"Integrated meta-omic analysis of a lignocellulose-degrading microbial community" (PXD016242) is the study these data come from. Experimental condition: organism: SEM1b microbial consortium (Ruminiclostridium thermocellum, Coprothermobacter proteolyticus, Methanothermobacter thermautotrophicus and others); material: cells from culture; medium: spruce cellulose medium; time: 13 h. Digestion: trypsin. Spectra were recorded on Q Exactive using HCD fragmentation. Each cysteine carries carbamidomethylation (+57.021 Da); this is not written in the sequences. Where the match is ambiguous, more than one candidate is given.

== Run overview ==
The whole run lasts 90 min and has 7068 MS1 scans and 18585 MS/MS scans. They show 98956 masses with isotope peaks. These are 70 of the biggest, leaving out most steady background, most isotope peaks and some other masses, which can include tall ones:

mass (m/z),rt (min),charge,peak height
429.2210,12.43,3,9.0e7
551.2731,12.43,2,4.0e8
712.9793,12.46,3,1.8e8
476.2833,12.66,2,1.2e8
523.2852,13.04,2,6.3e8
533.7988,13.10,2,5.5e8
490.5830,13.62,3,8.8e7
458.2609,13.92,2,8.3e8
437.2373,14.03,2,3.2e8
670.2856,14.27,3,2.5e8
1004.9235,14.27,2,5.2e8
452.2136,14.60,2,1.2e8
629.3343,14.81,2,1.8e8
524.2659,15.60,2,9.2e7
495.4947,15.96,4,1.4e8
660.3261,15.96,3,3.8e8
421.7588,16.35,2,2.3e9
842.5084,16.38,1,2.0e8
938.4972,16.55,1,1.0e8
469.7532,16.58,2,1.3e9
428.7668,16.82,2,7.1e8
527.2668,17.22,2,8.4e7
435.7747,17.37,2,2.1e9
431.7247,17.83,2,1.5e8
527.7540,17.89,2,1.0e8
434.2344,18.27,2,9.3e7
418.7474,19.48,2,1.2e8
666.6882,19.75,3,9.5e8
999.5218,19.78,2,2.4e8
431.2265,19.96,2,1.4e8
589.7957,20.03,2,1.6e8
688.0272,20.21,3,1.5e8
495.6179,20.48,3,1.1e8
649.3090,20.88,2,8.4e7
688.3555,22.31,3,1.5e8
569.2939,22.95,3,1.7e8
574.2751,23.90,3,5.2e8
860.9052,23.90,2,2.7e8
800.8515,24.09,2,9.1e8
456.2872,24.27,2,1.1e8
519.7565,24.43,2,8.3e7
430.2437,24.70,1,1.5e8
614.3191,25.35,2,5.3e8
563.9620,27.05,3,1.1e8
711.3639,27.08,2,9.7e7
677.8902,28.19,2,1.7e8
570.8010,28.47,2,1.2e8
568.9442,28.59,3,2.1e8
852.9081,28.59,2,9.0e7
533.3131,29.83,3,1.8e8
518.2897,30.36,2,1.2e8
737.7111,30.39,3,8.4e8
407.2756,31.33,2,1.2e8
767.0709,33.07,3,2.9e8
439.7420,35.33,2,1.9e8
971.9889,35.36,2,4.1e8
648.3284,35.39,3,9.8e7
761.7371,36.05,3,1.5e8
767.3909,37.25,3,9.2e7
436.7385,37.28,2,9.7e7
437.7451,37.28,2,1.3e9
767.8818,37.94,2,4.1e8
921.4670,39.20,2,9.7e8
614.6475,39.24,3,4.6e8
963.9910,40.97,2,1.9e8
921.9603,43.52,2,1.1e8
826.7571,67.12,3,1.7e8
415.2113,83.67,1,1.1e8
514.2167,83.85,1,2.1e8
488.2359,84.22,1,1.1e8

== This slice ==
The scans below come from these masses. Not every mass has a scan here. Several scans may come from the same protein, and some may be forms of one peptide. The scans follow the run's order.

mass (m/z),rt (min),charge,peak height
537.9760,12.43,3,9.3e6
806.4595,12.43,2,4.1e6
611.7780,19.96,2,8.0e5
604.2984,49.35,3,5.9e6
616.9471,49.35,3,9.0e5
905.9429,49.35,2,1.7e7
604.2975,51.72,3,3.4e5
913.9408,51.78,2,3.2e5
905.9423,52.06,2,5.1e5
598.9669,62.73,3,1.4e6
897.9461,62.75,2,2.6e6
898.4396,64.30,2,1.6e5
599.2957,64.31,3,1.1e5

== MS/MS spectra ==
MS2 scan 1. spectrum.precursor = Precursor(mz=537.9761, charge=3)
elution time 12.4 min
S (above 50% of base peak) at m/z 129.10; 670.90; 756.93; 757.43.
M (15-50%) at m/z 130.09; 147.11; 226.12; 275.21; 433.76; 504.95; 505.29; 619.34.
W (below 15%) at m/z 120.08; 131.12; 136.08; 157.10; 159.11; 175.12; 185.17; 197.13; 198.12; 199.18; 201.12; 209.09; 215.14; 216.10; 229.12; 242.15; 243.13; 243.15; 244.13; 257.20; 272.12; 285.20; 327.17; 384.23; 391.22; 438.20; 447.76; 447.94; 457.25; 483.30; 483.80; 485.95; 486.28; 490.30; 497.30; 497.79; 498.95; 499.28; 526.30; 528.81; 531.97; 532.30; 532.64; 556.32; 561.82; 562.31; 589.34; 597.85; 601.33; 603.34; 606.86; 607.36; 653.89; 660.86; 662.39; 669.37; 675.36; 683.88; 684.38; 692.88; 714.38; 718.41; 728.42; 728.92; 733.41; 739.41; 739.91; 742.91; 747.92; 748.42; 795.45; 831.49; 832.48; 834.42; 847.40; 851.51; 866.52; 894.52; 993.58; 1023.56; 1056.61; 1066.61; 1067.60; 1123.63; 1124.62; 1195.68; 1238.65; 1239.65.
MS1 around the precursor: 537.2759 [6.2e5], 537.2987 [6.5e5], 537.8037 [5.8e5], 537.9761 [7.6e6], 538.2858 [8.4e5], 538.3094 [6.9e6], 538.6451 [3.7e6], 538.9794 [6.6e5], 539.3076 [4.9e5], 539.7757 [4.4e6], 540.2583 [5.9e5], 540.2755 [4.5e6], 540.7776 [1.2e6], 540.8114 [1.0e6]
Best candidate: VGDKRPQLVETNKK (confidence 99%)
Fragment matches: 129.10 a2 | 130.09 y1-NH3 | 147.11 y1 | 157.10 b2 | 198.12 int PQ-CO | 201.12 int VE-CO | 216.10 int TN | 226.12 int PQ | 229.12 int VE | 242.15 int QL | 243.15 int NK | 244.13 a3 | 257.20 y2-H2O | 272.12 b3 | 275.21 y2 | 285.20 int KR | 391.22 b7^2 | 447.76 b8^2 | 457.25 int GDKR | 485.95 y12^3 | 490.30 y4 | 497.30 b9^2 | 504.95 y13^3 | 505.29 y13^3 13C | 528.81 y9^2 | 531.97 precursor-H2O^3 | 532.30 precursor-NH3^3 | 532.64 precursor-NH3^3 13C | 556.32 b5 | 561.82 b10^2 | 597.85 y10-H2O^2 | 601.33 y5-H2O | 603.34 b11-H2O^2 | 606.86 y10^2 | 607.36 y10^2 13C | 619.34 y5 | 662.39 y11-NH3^2 | 669.37 b12^2 | 670.90 y11^2 | 718.41 y6 | 728.42 y12^2 | 728.92 y12^2 13C | 733.41 b13^2 | 747.92 y13-H2O^2 | 748.42 y13-NH3^2 | 756.93 y13^2 | 757.43 y13^2 13C | 831.49 y7 | 866.52 a8 | 894.52 b8 | 993.58 b9 | 1056.61 y9 | 1195.68 y10-NH3

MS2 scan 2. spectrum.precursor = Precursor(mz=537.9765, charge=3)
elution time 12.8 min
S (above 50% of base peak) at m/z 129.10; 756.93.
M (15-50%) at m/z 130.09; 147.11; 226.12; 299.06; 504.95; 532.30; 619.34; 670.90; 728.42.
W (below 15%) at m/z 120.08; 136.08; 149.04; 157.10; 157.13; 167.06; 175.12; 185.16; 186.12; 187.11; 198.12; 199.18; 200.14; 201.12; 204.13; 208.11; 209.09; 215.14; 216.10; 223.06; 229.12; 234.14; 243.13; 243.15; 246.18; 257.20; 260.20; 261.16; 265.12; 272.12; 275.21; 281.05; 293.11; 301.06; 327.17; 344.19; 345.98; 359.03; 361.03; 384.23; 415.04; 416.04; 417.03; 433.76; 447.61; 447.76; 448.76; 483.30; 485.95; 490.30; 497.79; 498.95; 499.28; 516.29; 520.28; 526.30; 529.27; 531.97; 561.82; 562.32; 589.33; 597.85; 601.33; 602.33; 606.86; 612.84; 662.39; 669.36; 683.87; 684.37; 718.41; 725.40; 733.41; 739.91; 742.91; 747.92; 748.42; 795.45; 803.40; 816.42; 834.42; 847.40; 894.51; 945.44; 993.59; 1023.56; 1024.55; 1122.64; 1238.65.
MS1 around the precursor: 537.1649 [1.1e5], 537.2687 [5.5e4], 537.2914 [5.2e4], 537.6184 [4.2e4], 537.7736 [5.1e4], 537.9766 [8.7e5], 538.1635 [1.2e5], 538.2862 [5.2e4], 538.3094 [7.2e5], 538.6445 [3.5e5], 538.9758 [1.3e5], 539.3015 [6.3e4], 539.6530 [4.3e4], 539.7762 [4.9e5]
Same precursor as scan 1 and at about the same time. The peaks in common include scan 1's y5, y6, y10^2, y11^2, y12^2, y12^3, y13^2 and y13^3.
Best candidate: VGDKRPQLVETNKK (confidence 99%)
Fragment matches: 129.10 a2 | 130.09 y1-NH3 | 147.11 y1 | 157.10 b2 | 198.12 int PQ-CO | 201.12 int VE-CO | 216.10 int TN | 226.12 int PQ | 229.12 int VE | 243.15 int NK | 257.20 y2-H2O | 272.12 b3 | 275.21 y2 | 344.19 int TNK | 447.61 y11^3 | 447.76 b8^2 | 485.95 y12^3 | 490.30 y4 | 504.95 y13^3 | 531.97 precursor-H2O^3 | 532.30 precursor-NH3^3 | 561.82 b10^2 | 562.32 b10^2 13C | 597.85 y10-H2O^2 | 601.33 y5-H2O | 606.86 y10^2 | 619.34 y5 | 662.39 y11-NH3^2 | 669.36 b12^2 | 670.90 y11^2 | 718.41 y6 | 728.42 y12^2 | 733.41 b13^2 | 747.92 y13-H2O^2 | 748.42 y13-NH3^2 | 756.93 y13^2 | 894.51 b8 | 993.59 b9 | 1122.64 b10

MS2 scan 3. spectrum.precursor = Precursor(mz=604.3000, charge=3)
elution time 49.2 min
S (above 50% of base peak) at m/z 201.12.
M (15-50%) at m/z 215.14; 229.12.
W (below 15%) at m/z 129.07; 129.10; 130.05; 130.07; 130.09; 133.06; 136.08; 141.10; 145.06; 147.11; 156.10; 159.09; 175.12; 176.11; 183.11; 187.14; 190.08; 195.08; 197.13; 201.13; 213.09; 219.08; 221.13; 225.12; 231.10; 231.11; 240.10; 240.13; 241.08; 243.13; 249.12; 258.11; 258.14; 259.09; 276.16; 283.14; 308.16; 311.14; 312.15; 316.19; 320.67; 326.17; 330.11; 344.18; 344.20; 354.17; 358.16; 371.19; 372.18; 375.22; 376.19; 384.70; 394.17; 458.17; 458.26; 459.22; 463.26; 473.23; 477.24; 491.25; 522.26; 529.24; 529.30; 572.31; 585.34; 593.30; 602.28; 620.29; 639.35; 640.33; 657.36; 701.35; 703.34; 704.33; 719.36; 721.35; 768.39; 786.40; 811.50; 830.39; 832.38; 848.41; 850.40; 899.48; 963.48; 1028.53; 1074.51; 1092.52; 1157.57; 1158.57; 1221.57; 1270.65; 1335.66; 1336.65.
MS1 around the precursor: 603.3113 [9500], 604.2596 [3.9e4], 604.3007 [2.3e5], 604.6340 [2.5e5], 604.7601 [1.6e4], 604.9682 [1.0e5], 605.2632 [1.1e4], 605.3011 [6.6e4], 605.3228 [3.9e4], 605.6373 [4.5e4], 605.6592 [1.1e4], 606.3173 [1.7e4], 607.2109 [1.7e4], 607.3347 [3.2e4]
Best candidate: DIFTLEELEQAM[Oxidation]VEK (confidence 99%)
Fragment matches: 129.10 y1-H2O | 130.09 y1-NH3 | 147.11 y1 | 187.14 int TL-CO | 197.13 int TL-H2O | 201.12 a2 | 215.14 int TL | 219.08 int AM[Oxidation] | 221.13 int FT-CO | 225.12 int LE-H2O | 229.12 b2 | 231.10 int EE-CO | 231.11 int FT-H2O | 240.10 int EQ-H2O | 241.08 int EE-H2O | 243.13 int LE | 249.12 int FT | 258.11 int EQ | 258.14 y2-H2O | 259.09 int EE | 276.16 y2 | 354.17 int LEE-H2O | 371.19 int LEQ | 372.18 int LEE | 375.22 y3 | 376.19 b3 | 458.26 y4-CH4SO | 459.22 b4-H2O | 477.24 b4 | 491.25 int FTLE | 522.26 y4 | 529.30 y5-CH4SO | 572.31 b5-H2O | 593.30 y5 | 602.28 y10-H2O^2 | 657.36 y6-CH4SO | 701.35 b6-H2O | 703.34 y6-H2O | 704.33 y6-NH3 | 719.36 b6 | 721.35 y6 | 786.40 y7-CH4SO | 830.39 b7-H2O | 832.38 y7-H2O | 848.41 b7 | 850.40 y7 | 899.48 y8-CH4SO | 963.48 y8 | 1028.53 y9-CH4SO | 1074.51 y9-H2O | 1092.52 y9 | 1157.57 y10-CH4SO | 1158.57 y10-CH4SO 13C | 1221.57 y10 | 1270.65 y11-CH4SO

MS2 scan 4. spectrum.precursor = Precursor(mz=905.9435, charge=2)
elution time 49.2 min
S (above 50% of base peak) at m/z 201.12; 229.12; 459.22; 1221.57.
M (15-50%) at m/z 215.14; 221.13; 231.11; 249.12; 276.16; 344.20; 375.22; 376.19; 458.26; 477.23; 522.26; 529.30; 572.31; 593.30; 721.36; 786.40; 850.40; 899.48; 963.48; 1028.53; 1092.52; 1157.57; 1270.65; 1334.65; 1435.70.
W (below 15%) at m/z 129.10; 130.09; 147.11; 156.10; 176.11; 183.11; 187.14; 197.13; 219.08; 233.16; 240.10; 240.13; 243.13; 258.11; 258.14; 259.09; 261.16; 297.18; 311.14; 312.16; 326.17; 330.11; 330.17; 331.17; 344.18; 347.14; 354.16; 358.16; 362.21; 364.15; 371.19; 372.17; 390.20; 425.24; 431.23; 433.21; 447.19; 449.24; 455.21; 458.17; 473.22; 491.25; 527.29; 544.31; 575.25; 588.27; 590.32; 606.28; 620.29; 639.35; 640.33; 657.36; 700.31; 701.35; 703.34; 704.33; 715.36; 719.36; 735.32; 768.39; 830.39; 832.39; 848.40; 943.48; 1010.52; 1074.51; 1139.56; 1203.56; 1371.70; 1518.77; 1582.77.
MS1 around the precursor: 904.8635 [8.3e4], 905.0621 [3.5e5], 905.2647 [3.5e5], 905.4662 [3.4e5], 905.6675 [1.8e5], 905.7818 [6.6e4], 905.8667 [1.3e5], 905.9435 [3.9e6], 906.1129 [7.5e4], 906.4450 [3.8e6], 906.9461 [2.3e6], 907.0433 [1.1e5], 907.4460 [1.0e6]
Same neutral mass as scan 3, in a different charge state and at about the same time. Shared peaks include scan 3's y3, y4, y5, y6, y7, y8, y9 and y10.
Best candidate: DIFTLEELEQAM[Oxidation]VEK (confidence 99%)
Fragment matches: 129.10 y1-H2O | 130.09 y1-NH3 | 147.11 y1 | 187.14 int TL-CO | 197.13 int TL-H2O | 201.12 a2 | 215.14 int TL | 219.08 int AM[Oxidation] | 221.13 int FT-CO | 229.12 b2 | 231.11 int FT-H2O | 233.16 int IF-CO | 240.10 int EQ-H2O | 243.13 int LE | 249.12 int FT | 258.11 int EQ | 258.14 y2-H2O | 259.09 int EE | 261.16 int IF | 276.16 y2 | 326.17 int TLE-H2O | 344.18 int TLE | 344.20 int IFT-H2O | 347.14 int QAM[Oxidation] | 354.16 int LEE-H2O | 362.21 int IFT | 371.19 int LEQ | 372.17 int LEE | 375.22 y3 | 376.19 b3 | 447.19 int AM[Oxidation]VE | 449.24 a4 | 458.26 y4-CH4SO | 459.22 b4-H2O | 473.22 int TLEE | 477.23 b4 | 491.25 int FTLE | 522.26 y4 | 529.30 y5-CH4SO | 572.31 b5-H2O | 590.32 b5 | 593.30 y5 | 657.36 y6-CH4SO | 701.35 b6-H2O | 703.34 y6-H2O | 704.33 y6-NH3 | 719.36 b6 | 721.36 y6 | 786.40 y7-CH4SO | 830.39 b7-H2O | 832.39 y7-H2O | 848.40 b7 | 850.40 y7 | 899.48 y8-CH4SO | 943.48 b8-H2O | 963.48 y8 | 1028.53 y9-CH4SO | 1074.51 y9-H2O | 1092.52 y9 | 1157.57 y10-CH4SO | 1203.56 y10-H2O | 1221.57 y10 | 1270.65 y11-CH4SO | 1334.65 y11 | 1371.70 y12-CH4SO | 1435.70 y12 | 1518.77 y13-CH4SO | 1582.77 y13

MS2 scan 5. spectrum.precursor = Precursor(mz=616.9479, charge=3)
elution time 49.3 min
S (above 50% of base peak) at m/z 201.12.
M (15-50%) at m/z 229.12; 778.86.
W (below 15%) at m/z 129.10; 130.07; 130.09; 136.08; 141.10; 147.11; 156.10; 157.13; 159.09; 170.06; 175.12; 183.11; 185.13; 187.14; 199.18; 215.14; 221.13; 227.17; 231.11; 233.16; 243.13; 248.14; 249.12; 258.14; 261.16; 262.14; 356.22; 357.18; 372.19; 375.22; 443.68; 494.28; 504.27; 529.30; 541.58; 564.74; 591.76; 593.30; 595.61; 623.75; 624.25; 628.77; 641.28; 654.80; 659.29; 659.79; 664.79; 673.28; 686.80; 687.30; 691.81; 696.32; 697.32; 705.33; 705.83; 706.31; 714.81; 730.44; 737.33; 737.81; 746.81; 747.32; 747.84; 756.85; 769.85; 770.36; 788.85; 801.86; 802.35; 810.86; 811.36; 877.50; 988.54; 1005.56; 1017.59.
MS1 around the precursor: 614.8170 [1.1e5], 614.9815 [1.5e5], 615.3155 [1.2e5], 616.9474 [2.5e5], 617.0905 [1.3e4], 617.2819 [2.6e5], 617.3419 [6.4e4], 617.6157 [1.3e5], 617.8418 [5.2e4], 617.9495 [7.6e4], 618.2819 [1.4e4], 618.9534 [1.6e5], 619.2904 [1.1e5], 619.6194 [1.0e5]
Best candidate: DIFTLEELEQAM[Oxidation]VEK with a calcium ion in place of two protons (+37.947 Da); the site is not settled (confidence 40%)
Fragment matches: 129.10 y1-H2O | 130.09 y1-NH3 | 147.11 y1 | 187.14 int TL-CO | 201.12 a2 | 215.14 int TL | 221.13 int FT-CO | 229.12 b2 | 231.11 int FT-H2O | 233.16 int IF-CO | 243.13 int EL | 249.12 int FT | 258.14 y2-H2O | 261.16 int IF | 375.22 y3 | 529.30 y5-CH4SO | 593.30 y5 | 595.61 precursor-CH4SO^3 | 654.80 y11-CH4SO^2 | 686.80 y11^2 | 687.30 y11^2 13C | 705.33 y12-CH4SO^2 | 705.83 y12-CH4SO^2 13C | 737.33 y12^2 | 778.86 y13-CH4SO^2 | 801.86 y13-H2O^2 | 802.35 y13-NH3^2 | 810.86 y13^2 | 811.36 y13^2 13C

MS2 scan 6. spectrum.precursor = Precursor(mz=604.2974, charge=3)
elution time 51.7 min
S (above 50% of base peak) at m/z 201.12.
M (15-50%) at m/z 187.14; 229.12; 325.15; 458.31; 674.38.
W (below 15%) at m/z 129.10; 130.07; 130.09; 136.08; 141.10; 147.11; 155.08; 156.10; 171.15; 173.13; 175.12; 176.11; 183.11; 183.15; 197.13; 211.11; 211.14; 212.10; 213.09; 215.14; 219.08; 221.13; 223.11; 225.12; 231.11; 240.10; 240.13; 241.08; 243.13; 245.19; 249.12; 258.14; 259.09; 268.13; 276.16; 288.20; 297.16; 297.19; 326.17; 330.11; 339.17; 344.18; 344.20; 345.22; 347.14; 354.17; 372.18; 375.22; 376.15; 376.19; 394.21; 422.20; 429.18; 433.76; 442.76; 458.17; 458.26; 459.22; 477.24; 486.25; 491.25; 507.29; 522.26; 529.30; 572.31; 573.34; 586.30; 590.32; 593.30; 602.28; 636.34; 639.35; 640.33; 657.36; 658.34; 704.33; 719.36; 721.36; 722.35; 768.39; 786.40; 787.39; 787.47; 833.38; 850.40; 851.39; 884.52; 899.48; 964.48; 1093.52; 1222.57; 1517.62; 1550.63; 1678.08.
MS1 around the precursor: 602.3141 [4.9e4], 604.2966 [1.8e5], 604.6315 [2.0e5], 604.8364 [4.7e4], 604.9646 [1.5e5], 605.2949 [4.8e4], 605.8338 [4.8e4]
The same neutral mass as scan 4, at another charge, but 2 min later. Recurring here: that scan's b6, y1, y2, y3, y4, y5, y6 and y7.
Best candidate: DIFTLEELEQAM[Oxidation]VEK (confidence 99%)
Fragment matches: 129.10 y1-H2O | 130.09 y1-NH3 | 147.11 y1 | 201.12 a2 | 211.11 b2-H2O | 229.12 b2 | 258.14 y2-H2O | 276.16 y2 | 326.17 int TLE-H2O | 344.18 int TLE | 347.14 int QAM[Oxidation] | 354.17 int LEE-H2O | 372.18 int LEE | 375.22 y3 | 376.15 int M[Oxidation]VE | 376.19 b3 | 458.26 y4-CH4SO | 459.22 b4-H2O | 477.24 b4 | 491.25 int FTLE | 522.26 y4 | 529.30 y5-CH4SO | 572.31 b5-H2O | 590.32 b5 | 593.30 y5 | 602.28 y10-H2O^2 | 657.36 y6-CH4SO | 704.33 y6-NH3 | 719.36 b6 | 721.36 y6 | 786.40 y7-CH4SO | 833.38 y7-NH3 | 850.40 y7 | 899.48 y8-CH4SO

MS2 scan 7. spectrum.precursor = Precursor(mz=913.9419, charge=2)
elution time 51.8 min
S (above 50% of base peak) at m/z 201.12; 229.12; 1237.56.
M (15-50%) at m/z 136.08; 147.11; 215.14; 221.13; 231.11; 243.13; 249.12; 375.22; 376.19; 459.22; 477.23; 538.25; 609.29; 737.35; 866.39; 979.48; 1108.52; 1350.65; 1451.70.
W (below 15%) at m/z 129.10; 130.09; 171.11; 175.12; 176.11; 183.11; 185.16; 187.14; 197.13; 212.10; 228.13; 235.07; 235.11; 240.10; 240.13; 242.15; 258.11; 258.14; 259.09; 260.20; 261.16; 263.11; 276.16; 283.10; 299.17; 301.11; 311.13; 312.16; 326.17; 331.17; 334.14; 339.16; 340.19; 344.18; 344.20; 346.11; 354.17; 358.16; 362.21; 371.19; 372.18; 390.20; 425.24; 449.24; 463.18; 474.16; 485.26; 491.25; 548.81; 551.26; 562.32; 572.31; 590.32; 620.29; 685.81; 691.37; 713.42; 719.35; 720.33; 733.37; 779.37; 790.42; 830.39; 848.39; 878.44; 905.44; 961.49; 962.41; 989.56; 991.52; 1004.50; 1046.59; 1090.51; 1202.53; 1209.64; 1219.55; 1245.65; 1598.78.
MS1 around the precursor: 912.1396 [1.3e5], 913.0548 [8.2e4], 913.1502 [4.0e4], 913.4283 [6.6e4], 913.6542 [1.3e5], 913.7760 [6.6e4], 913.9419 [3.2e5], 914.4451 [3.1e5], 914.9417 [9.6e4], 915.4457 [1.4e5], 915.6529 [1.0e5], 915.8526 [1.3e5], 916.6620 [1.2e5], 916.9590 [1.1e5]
Compared with scan 3, this peptide measures about 15.99 Da heavier. The peaks in common include scan 3's b2, b3, b4, y1, y2 and y3. Moved by the same mass: scan 3's y4 to 538.25, y5 to 609.29, y6 to 737.35, y7 to 866.39, y8 to 979.48.
Best candidate: DIFTLEELEQAM[Dioxidation]VEK (confidence 90%)
Fragment matches: 129.10 y1-H2O | 130.09 y1-NH3 | 147.11 y1 | 187.14 int TL-CO | 197.13 int TL-H2O | 201.12 a2 | 215.14 int TL | 221.13 int FT-CO | 229.12 b2 | 231.11 int FT-H2O | 235.07 int AM[Dioxidation] | 235.11 int M[Dioxidation]V-CO | 240.10 int EQ-H2O | 243.13 int LE | 249.12 int FT | 258.11 int EQ | 258.14 y2-H2O | 259.09 int EE | 261.16 int IF | 263.11 int M[Dioxidation]V | 276.16 y2 | 326.17 int TLE-H2O | 334.14 int AM[Dioxidation]V | 344.18 int TLE | 344.20 int IFT-H2O | 354.17 int LEE-H2O | 362.21 int IFT | 371.19 int LEQ | 372.18 int LEE | 375.22 y3 | 376.19 b3 | 449.24 a4 | 459.22 b4-H2O | 463.18 int AM[Dioxidation]VE | 477.23 b4 | 485.26 int LEEL | 491.25 int FTLE | 538.25 y4 | 562.32 a5 | 572.31 b5-H2O | 590.32 b5 | 609.29 y5 | 720.33 y6-NH3 | 737.35 y6 | 830.39 b7-H2O | 866.39 y7 | 961.49 b8 | 979.48 y8 | 1108.52 y9 | 1219.55 y10-H2O | 1237.56 y10 | 1350.65 y11 | 1451.70 y12 | 1598.78 y13

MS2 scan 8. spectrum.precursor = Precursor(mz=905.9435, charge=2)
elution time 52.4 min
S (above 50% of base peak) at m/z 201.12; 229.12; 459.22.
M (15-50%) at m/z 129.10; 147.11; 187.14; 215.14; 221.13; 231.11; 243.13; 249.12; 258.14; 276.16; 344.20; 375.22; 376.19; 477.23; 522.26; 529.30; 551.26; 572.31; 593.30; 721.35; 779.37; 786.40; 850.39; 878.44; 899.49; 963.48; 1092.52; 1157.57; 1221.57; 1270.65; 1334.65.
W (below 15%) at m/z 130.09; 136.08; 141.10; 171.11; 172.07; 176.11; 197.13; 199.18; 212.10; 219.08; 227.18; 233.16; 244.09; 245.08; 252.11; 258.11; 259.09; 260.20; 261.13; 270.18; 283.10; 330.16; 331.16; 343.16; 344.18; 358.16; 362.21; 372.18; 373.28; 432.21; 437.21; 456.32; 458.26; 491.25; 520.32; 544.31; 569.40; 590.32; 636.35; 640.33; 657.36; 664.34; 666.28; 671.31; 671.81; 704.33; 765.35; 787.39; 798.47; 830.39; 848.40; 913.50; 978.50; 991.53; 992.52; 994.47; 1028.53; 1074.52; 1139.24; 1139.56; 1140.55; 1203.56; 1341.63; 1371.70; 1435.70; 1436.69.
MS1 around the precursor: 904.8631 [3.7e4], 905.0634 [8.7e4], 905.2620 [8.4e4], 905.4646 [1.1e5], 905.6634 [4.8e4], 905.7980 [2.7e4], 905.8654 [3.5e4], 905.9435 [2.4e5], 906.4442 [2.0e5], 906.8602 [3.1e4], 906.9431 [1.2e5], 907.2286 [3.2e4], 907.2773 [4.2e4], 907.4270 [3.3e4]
The same precursor as scan 4, but 3 min later. Shared peaks include that scan's y5, y6, y7, y8, y9, y10, y11 and y12.
Best candidate: DIFTLEELEQAM[Oxidation]VEK (confidence 99%)
Fragment matches: 129.10 y1-H2O | 130.09 y1-NH3 | 147.11 y1 | 187.14 int TL-CO | 197.13 int TL-H2O | 201.12 a2 | 215.14 int TL | 219.08 int AM[Oxidation] | 221.13 int FT-CO | 229.12 b2 | 231.11 int FT-H2O | 243.13 int LE | 249.12 int FT | 258.11 int EQ | 258.14 y2-H2O | 259.09 int EE | 276.16 y2 | 344.18 int TLE | 344.20 int IFT-H2O | 362.21 int IFT | 372.18 int LEE | 375.22 y3 | 376.19 b3 | 458.26 y4-CH4SO | 459.22 b4-H2O | 477.23 b4 | 491.25 int FTLE | 522.26 y4 | 529.30 y5-CH4SO | 572.31 b5-H2O | 590.32 b5 | 593.30 y5 | 657.36 y6-CH4SO | 704.33 y6-NH3 | 721.35 y6 | 786.40 y7-CH4SO | 830.39 b7-H2O | 848.40 b7 | 850.39 y7 | 899.49 y8-CH4SO | 963.48 y8 | 1028.53 y9-CH4SO | 1074.52 y9-H2O | 1092.52 y9 | 1157.57 y10-CH4SO | 1203.56 y10-H2O | 1221.57 y10 | 1270.65 y11-CH4SO | 1334.65 y11 | 1371.70 y12-CH4SO | 1435.70 y12

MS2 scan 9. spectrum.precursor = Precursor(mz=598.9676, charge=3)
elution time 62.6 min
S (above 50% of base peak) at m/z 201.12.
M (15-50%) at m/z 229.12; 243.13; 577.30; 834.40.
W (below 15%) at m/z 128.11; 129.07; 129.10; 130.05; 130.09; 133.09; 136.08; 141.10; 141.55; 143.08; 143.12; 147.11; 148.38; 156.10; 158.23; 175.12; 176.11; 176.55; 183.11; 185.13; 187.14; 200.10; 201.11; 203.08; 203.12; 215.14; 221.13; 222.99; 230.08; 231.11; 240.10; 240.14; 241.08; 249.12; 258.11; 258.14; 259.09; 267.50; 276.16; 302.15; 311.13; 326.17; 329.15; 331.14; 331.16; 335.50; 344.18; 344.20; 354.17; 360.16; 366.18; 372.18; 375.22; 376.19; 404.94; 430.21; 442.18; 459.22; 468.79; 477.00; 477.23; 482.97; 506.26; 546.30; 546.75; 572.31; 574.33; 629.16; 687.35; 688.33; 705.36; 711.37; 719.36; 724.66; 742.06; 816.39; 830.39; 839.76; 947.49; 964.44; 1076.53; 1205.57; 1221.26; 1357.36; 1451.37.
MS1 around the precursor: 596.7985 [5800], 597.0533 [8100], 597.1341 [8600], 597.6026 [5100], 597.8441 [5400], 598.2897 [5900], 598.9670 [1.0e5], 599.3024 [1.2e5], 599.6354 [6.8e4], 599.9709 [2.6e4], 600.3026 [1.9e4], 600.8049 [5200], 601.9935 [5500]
Compared with scan 6, the neutral mass is about 15.99 Da lighter. The peaks in common include scan 6's b2, b3, b4, b6, y1, y2 and y3. Shifted by that mass: that scan's y4 to 506.26, y5 to 577.30, y6 to 705.36, y7 to 834.40.
Best candidate: DIFTLEELEQAMVEK (confidence 99%)
Fragment matches: 129.10 y1-H2O | 130.09 y1-NH3 | 147.11 y1 | 187.14 int TL-CO | 200.10 int QA | 201.12 a2 | 203.08 int AM | 215.14 int TL | 221.13 int FT-CO | 229.12 b2 | 231.11 int FT-H2O | 240.10 int EQ-H2O | 241.08 int EE-H2O | 243.13 int LE | 249.12 int FT | 258.11 int EQ | 258.14 y2-H2O | 259.09 int EE | 276.16 y2 | 302.15 int AMV | 311.13 int EQA-H2O | 329.15 int EQA | 331.14 int QAM | 344.18 y6-H2O^2 | 354.17 int LEE-H2O | 360.16 int MVE | 372.18 int LEE | 375.22 y3 | 376.19 b3 | 430.21 int QAMV | 459.22 b4-H2O | 477.23 b4 | 506.26 y4 | 572.31 b5-H2O | 577.30 y5 | 687.35 y6-H2O | 688.33 y6-NH3 | 705.36 y6 | 719.36 b6 | 816.39 y7-H2O | 830.39 b7-H2O | 834.40 y7 | 947.49 y8 | 1076.53 y9 | 1205.57 y10

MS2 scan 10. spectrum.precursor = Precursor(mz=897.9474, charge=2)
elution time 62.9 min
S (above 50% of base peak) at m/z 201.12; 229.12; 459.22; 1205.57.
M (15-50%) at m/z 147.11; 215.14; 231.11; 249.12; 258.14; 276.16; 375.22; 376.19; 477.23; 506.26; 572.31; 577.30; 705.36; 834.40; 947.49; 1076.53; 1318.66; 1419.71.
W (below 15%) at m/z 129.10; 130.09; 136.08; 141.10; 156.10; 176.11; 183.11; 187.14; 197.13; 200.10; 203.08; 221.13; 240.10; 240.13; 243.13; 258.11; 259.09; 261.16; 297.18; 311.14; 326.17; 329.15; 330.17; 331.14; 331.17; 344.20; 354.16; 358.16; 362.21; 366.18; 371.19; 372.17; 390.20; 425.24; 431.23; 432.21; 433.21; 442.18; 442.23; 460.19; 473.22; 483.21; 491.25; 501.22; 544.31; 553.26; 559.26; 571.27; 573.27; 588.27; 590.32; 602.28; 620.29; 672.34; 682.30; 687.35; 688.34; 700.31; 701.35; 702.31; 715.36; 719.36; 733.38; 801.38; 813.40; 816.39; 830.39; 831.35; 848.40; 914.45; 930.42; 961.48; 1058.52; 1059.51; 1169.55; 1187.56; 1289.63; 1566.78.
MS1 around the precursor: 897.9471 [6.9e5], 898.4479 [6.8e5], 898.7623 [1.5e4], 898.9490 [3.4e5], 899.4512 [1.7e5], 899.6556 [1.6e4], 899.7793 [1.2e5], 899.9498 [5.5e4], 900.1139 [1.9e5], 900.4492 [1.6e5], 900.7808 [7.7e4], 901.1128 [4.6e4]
The same neutral mass as scan 9, in a different charge state and at about the same time. Shared peaks include that scan's y3, y4, y5, y6, y7, y8, y9 and y10.
Best candidate: DIFTLEELEQAMVEK (confidence 99%)
Fragment matches: 129.10 y1-H2O | 130.09 y1-NH3 | 147.11 y1 | 187.14 int TL-CO | 197.13 int TL-H2O | 200.10 int QA | 201.12 a2 | 203.08 int AM | 215.14 int TL | 221.13 int FT-CO | 229.12 b2 | 231.11 int FT-H2O | 240.10 int EQ-H2O | 243.13 int LE | 249.12 int FT | 258.11 int EQ | 258.14 y2-H2O | 259.09 int EE | 261.16 int IF | 276.16 y2 | 311.14 int EQA-H2O | 329.15 int EQA | 331.14 int QAM | 344.20 int IFT-H2O | 354.16 int LEE-H2O | 362.21 int IFT | 371.19 int LEQ | 372.17 int LEE | 375.22 y3 | 376.19 b3 | 442.23 int LEQA | 459.22 b4-H2O | 460.19 int EQAM | 473.22 int TLEE | 477.23 b4 | 491.25 int FTLE | 501.22 int EELE | 506.26 y4 | 572.31 b5-H2O | 577.30 y5 | 590.32 b5 | 687.35 y6-H2O | 688.34 y6-NH3 | 701.35 b6-H2O | 705.36 y6 | 719.36 b6 | 816.39 y7-H2O | 830.39 b7-H2O | 834.40 y7 | 848.40 b7 | 947.49 y8 | 961.48 b8 | 1058.52 y9-H2O | 1059.51 y9-NH3 | 1076.53 y9 | 1187.56 y10-H2O | 1205.57 y10 | 1289.63 b11 | 1318.66 y11 | 1419.71 y12 | 1566.78 y13

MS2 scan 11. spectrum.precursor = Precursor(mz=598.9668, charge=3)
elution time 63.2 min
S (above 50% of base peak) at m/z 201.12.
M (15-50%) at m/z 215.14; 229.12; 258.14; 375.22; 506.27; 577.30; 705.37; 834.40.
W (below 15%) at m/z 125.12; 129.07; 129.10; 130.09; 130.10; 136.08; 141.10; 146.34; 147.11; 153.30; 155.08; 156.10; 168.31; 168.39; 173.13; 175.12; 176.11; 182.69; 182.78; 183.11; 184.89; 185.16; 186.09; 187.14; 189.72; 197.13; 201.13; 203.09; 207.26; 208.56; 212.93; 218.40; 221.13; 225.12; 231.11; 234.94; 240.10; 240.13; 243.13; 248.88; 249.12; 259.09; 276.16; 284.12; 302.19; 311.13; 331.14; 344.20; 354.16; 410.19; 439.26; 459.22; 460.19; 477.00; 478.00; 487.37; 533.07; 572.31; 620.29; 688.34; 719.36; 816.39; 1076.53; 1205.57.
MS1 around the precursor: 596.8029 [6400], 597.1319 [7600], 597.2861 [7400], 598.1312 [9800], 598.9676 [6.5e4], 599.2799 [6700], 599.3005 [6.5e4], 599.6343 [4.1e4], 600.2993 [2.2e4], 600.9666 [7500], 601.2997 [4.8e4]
Same neutral mass as scan 10, at another charge and at about the same time. Recurring here: scan 10's y2, y3, y4, y5, y6, y7, y9 and y10.
Best candidate: DIFTLEELEQAMVEK (confidence 99%)
Fragment matches: 129.10 y1-H2O | 130.09 y1-NH3 | 147.11 y1 | 187.14 int TL-CO | 197.13 int TL-H2O | 201.12 a2 | 203.09 int AM | 215.14 int TL | 221.13 int FT-CO | 225.12 int LE-H2O | 229.12 b2 | 231.11 int FT-H2O | 243.13 int LE | 249.12 int FT | 258.14 y2-H2O | 259.09 int EE | 276.16 y2 | 331.14 int QAM | 375.22 y3 | 459.22 b4-H2O | 460.19 int EQAM | 506.27 y4 | 572.31 b5-H2O | 577.30 y5 | 688.34 y6-NH3 | 705.37 y6 | 719.36 b6 | 816.39 y7-H2O | 834.40 y7 | 1076.53 y9 | 1205.57 y10

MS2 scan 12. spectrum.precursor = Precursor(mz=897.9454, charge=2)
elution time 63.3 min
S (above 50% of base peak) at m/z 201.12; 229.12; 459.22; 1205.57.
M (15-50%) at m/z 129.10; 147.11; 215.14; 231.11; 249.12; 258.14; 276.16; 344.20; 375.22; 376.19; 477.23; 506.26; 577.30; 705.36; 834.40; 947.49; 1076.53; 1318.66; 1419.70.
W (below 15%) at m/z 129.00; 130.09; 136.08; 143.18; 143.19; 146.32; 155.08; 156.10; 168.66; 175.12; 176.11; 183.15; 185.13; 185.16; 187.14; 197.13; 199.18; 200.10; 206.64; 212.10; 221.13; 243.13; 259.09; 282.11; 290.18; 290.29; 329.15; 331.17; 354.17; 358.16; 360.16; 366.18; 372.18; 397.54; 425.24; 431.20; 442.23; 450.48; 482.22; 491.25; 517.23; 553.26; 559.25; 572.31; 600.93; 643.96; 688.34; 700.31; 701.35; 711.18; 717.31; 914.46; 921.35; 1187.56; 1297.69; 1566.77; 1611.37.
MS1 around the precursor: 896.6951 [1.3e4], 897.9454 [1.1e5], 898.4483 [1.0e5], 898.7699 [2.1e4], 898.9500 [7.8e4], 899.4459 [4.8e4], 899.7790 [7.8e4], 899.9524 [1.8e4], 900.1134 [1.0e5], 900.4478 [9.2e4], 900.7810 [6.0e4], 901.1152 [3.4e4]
Same neutral mass as scan 11, in a different charge state and at about the same time. Shared peaks include that scan's y2, y3, y4, y5, y6, y7, y9 and y10.
Best candidate: DIFTLEELEQAMVEK (confidence 99%)
Fragment matches: 129.10 y1-H2O | 130.09 y1-NH3 | 147.11 y1 | 187.14 int TL-CO | 197.13 int TL-H2O | 200.10 int QA | 201.12 a2 | 215.14 int TL | 221.13 int FT-CO | 229.12 b2 | 231.11 int FT-H2O | 243.13 int LE | 249.12 int FT | 258.14 y2-H2O | 259.09 int EE | 276.16 y2 | 329.15 int EQA | 354.17 int LEE-H2O | 360.16 int MVE | 372.18 int LEE | 375.22 y3 | 376.19 b3 | 431.20 int AMVE | 442.23 int LEQA | 459.22 b4-H2O | 477.23 b4 | 491.25 int FTLE | 506.26 y4 | 572.31 b5-H2O | 577.30 y5 | 688.34 y6-NH3 | 701.35 b6-H2O | 705.36 y6 | 834.40 y7 | 947.49 y8 | 1076.53 y9 | 1187.56 y10-H2O | 1205.57 y10 | 1318.66 y11 | 1419.70 y12 | 1566.77 y13

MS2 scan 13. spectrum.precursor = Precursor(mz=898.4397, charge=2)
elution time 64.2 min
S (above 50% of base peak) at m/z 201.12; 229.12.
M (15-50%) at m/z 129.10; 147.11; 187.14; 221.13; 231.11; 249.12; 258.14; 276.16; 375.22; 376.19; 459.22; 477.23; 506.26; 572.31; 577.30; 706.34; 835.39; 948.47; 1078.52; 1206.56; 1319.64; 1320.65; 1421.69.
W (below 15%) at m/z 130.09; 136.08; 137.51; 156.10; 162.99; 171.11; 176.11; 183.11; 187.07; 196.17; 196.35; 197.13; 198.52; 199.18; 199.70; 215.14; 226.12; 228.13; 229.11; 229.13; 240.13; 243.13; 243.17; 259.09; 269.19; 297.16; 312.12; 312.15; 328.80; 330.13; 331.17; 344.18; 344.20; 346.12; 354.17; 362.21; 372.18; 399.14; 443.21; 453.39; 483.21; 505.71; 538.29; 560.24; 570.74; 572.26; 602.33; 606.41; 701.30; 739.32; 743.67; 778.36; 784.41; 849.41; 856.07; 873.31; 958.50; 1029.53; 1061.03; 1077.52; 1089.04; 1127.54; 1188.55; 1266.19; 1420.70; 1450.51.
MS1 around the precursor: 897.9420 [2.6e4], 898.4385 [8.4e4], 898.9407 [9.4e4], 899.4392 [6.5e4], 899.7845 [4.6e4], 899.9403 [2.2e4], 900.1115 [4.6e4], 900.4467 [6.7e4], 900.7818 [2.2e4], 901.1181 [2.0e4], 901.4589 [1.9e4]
Against scan 9, this peptide measures about 0.98 Da heavier. Recurring here: scan 9's b2, b3, b4, y1, y2, y3, y4 and y5. Shifted by that mass: that scan's y6 to 706.34, y7 to 835.39, y8 to 948.47, y9 to 1077.52, y10 to 1206.56.
Best candidate: DIFTLEELEQ[Deamidated]AMVEK (confidence 99%)
Fragment matches: 129.10 y1-H2O | 130.09 y1-NH3 | 147.11 y1 | 187.14 int TL-CO | 197.13 int TL-H2O | 201.12 a2 | 215.14 int TL | 221.13 int FT-CO | 229.12 b2 | 231.11 int FT-H2O | 243.13 int LE | 249.12 int FT | 258.14 y2-H2O | 259.09 int EE | 276.16 y2 | 312.12 int EQ[Deamidated]A-H2O | 330.13 int EQ[Deamidated]A | 344.18 int TLE | 344.20 int IFT-H2O | 354.17 int LEE-H2O | 362.21 int IFT | 372.18 int LEE | 375.22 y3 | 376.19 b3 | 443.21 int LEQ[Deamidated]A | 459.22 b4-H2O | 477.23 b4 | 506.26 y4 | 572.31 b5-H2O | 577.30 y5 | 706.34 y6 | 835.39 y7 | 948.47 y8 | 1077.52 y9 | 1188.55 y10-H2O | 1206.56 y10 | 1319.64 y11 | 1320.65 y11 13C | 1420.70 y12 | 1421.69 y12 13C

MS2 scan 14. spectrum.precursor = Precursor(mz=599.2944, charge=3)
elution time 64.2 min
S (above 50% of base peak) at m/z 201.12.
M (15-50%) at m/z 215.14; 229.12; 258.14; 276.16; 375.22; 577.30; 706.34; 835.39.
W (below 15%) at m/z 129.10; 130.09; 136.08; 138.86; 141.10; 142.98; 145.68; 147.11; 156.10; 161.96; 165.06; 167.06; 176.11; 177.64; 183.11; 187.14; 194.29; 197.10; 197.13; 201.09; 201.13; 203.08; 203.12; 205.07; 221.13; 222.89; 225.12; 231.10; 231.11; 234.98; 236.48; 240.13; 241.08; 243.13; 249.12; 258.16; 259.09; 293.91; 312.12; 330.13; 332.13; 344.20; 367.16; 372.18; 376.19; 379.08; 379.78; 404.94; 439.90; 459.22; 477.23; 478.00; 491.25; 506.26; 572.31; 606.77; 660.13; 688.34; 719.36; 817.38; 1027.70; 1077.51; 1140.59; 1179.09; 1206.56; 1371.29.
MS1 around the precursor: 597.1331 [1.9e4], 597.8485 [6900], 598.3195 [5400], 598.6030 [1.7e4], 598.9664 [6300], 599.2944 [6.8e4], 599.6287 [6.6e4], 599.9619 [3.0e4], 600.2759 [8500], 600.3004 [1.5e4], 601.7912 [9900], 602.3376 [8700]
Same neutral mass as scan 13, at another charge and at about the same time. Recurring here: scan 13's y2, y3, y4, y5, y6, y7, y9 and y10.
Best candidate: DIFTLEELEQ[Deamidated]AMVEK (confidence 99%)
Fragment matches: 129.10 y1-H2O | 130.09 y1-NH3 | 147.11 y1 | 187.14 int TL-CO | 197.13 int TL-H2O | 201.09 int Q[Deamidated]A | 201.12 a2 | 203.08 int AM | 215.14 int TL | 221.13 int FT-CO | 225.12 int LE-H2O | 229.12 b2 | 231.10 int EE-CO | 231.11 int FT-H2O | 241.08 int EE-H2O | 243.13 int LE | 249.12 int FT | 258.14 y2-H2O | 259.09 int EE | 276.16 y2 | 312.12 int EQ[Deamidated]A-H2O | 330.13 int EQ[Deamidated]A | 332.13 int Q[Deamidated]AM | 372.18 int LEE | 375.22 y3 | 376.19 b3 | 459.22 b4-H2O | 477.23 b4 | 491.25 int FTLE | 506.26 y4 | 572.31 b5-H2O | 577.30 y5 | 688.34 y6-H2O | 706.34 y6 | 719.36 b6 | 817.38 y7-H2O | 835.39 y7 | 1077.51 y9 | 1206.56 y10

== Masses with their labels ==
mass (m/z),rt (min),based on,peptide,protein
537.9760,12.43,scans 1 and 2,VGDKRPQLVETNKK,Ketoisovalerate oxidoreductase subunit VorA (VOR) (2-oxoisovalerate oxidoreductase alpha chain) (2-oxoisovalerateferredoxin reductase subunit alpha) (B5Y8N7)
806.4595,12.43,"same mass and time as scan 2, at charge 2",VGDKRPQLVETNKK,Ketoisovalerate oxidoreductase subunit VorA (VOR) (2-oxoisovalerate oxidoreductase alpha chain) (2-oxoisovalerateferredoxin reductase subunit alpha) (B5Y8N7)
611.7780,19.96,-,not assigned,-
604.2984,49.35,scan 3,DIFTLEELEQAM[Oxidation]VEK,Ketoisovalerate oxidoreductase subunit VorA (VOR) (2-oxoisovalerate oxidoreductase alpha chain) (2-oxoisovalerateferredoxin reductase subunit alpha) (B5Y8N7)
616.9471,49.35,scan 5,"DIFTLEELEQAM[Oxidation]VEK plus a calcium ion in place of two protons (+37.947 Da), site not determined (only a guess)","Ketoisovalerate oxidoreductase subunit VorA (VOR) (2-oxoisovalerate oxidoreductase alpha chain) (2-oxoisovalerateferredoxin reductase subunit alpha) (B5Y8N7), if the peptide is right"
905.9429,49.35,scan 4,DIFTLEELEQAM[Oxidation]VEK,Ketoisovalerate oxidoreductase subunit VorA (VOR) (2-oxoisovalerate oxidoreductase alpha chain) (2-oxoisovalerateferredoxin reductase subunit alpha) (B5Y8N7)
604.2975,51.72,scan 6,DIFTLEELEQAM[Oxidation]VEK,Ketoisovalerate oxidoreductase subunit VorA (VOR) (2-oxoisovalerate oxidoreductase alpha chain) (2-oxoisovalerateferredoxin reductase subunit alpha) (B5Y8N7)
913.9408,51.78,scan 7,DIFTLEELEQAM[Dioxidation]VEK,Ketoisovalerate oxidoreductase subunit VorA (VOR) (2-oxoisovalerate oxidoreductase alpha chain) (2-oxoisovalerateferredoxin reductase subunit alpha) (B5Y8N7)
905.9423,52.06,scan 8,DIFTLEELEQAM[Oxidation]VEK,Ketoisovalerate oxidoreductase subunit VorA (VOR) (2-oxoisovalerate oxidoreductase alpha chain) (2-oxoisovalerateferredoxin reductase subunit alpha) (B5Y8N7)
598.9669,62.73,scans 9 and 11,DIFTLEELEQAMVEK,Ketoisovalerate oxidoreductase subunit VorA (VOR) (2-oxoisovalerate oxidoreductase alpha chain) (2-oxoisovalerateferredoxin reductase subunit alpha) (B5Y8N7)
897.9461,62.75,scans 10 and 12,DIFTLEELEQAMVEK,Ketoisovalerate oxidoreductase subunit VorA (VOR) (2-oxoisovalerate oxidoreductase alpha chain) (2-oxoisovalerateferredoxin reductase subunit alpha) (B5Y8N7)
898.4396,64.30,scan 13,DIFTLEELEQ[Deamidated]AMVEK,Ketoisovalerate oxidoreductase subunit VorA (VOR) (2-oxoisovalerate oxidoreductase alpha chain) (2-oxoisovalerateferredoxin reductase subunit alpha) (B5Y8N7)
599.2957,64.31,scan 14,DIFTLEELEQ[Deamidated]AMVEK,Ketoisovalerate oxidoreductase subunit VorA (VOR) (2-oxoisovalerate oxidoreductase alpha chain) (2-oxoisovalerateferredoxin reductase subunit alpha) (B5Y8N7)

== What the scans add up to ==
- Scans 1, 2, 3, 4, 6, 7, 8, 9, 10, 11, 12, 13 and 14: 2 peptides of Ketoisovalerate oxidoreductase subunit VorA (VOR) (2-oxoisovalerate oxidoreductase alpha chain) (2-oxoisovalerateferredoxin reductase subunit alpha) (COPRO5265_0787, B5Y8N7, Coprothermobacter proteolyticus). These scans cover residues 141-169 of its 182 residues. Scan 5 may belong here too.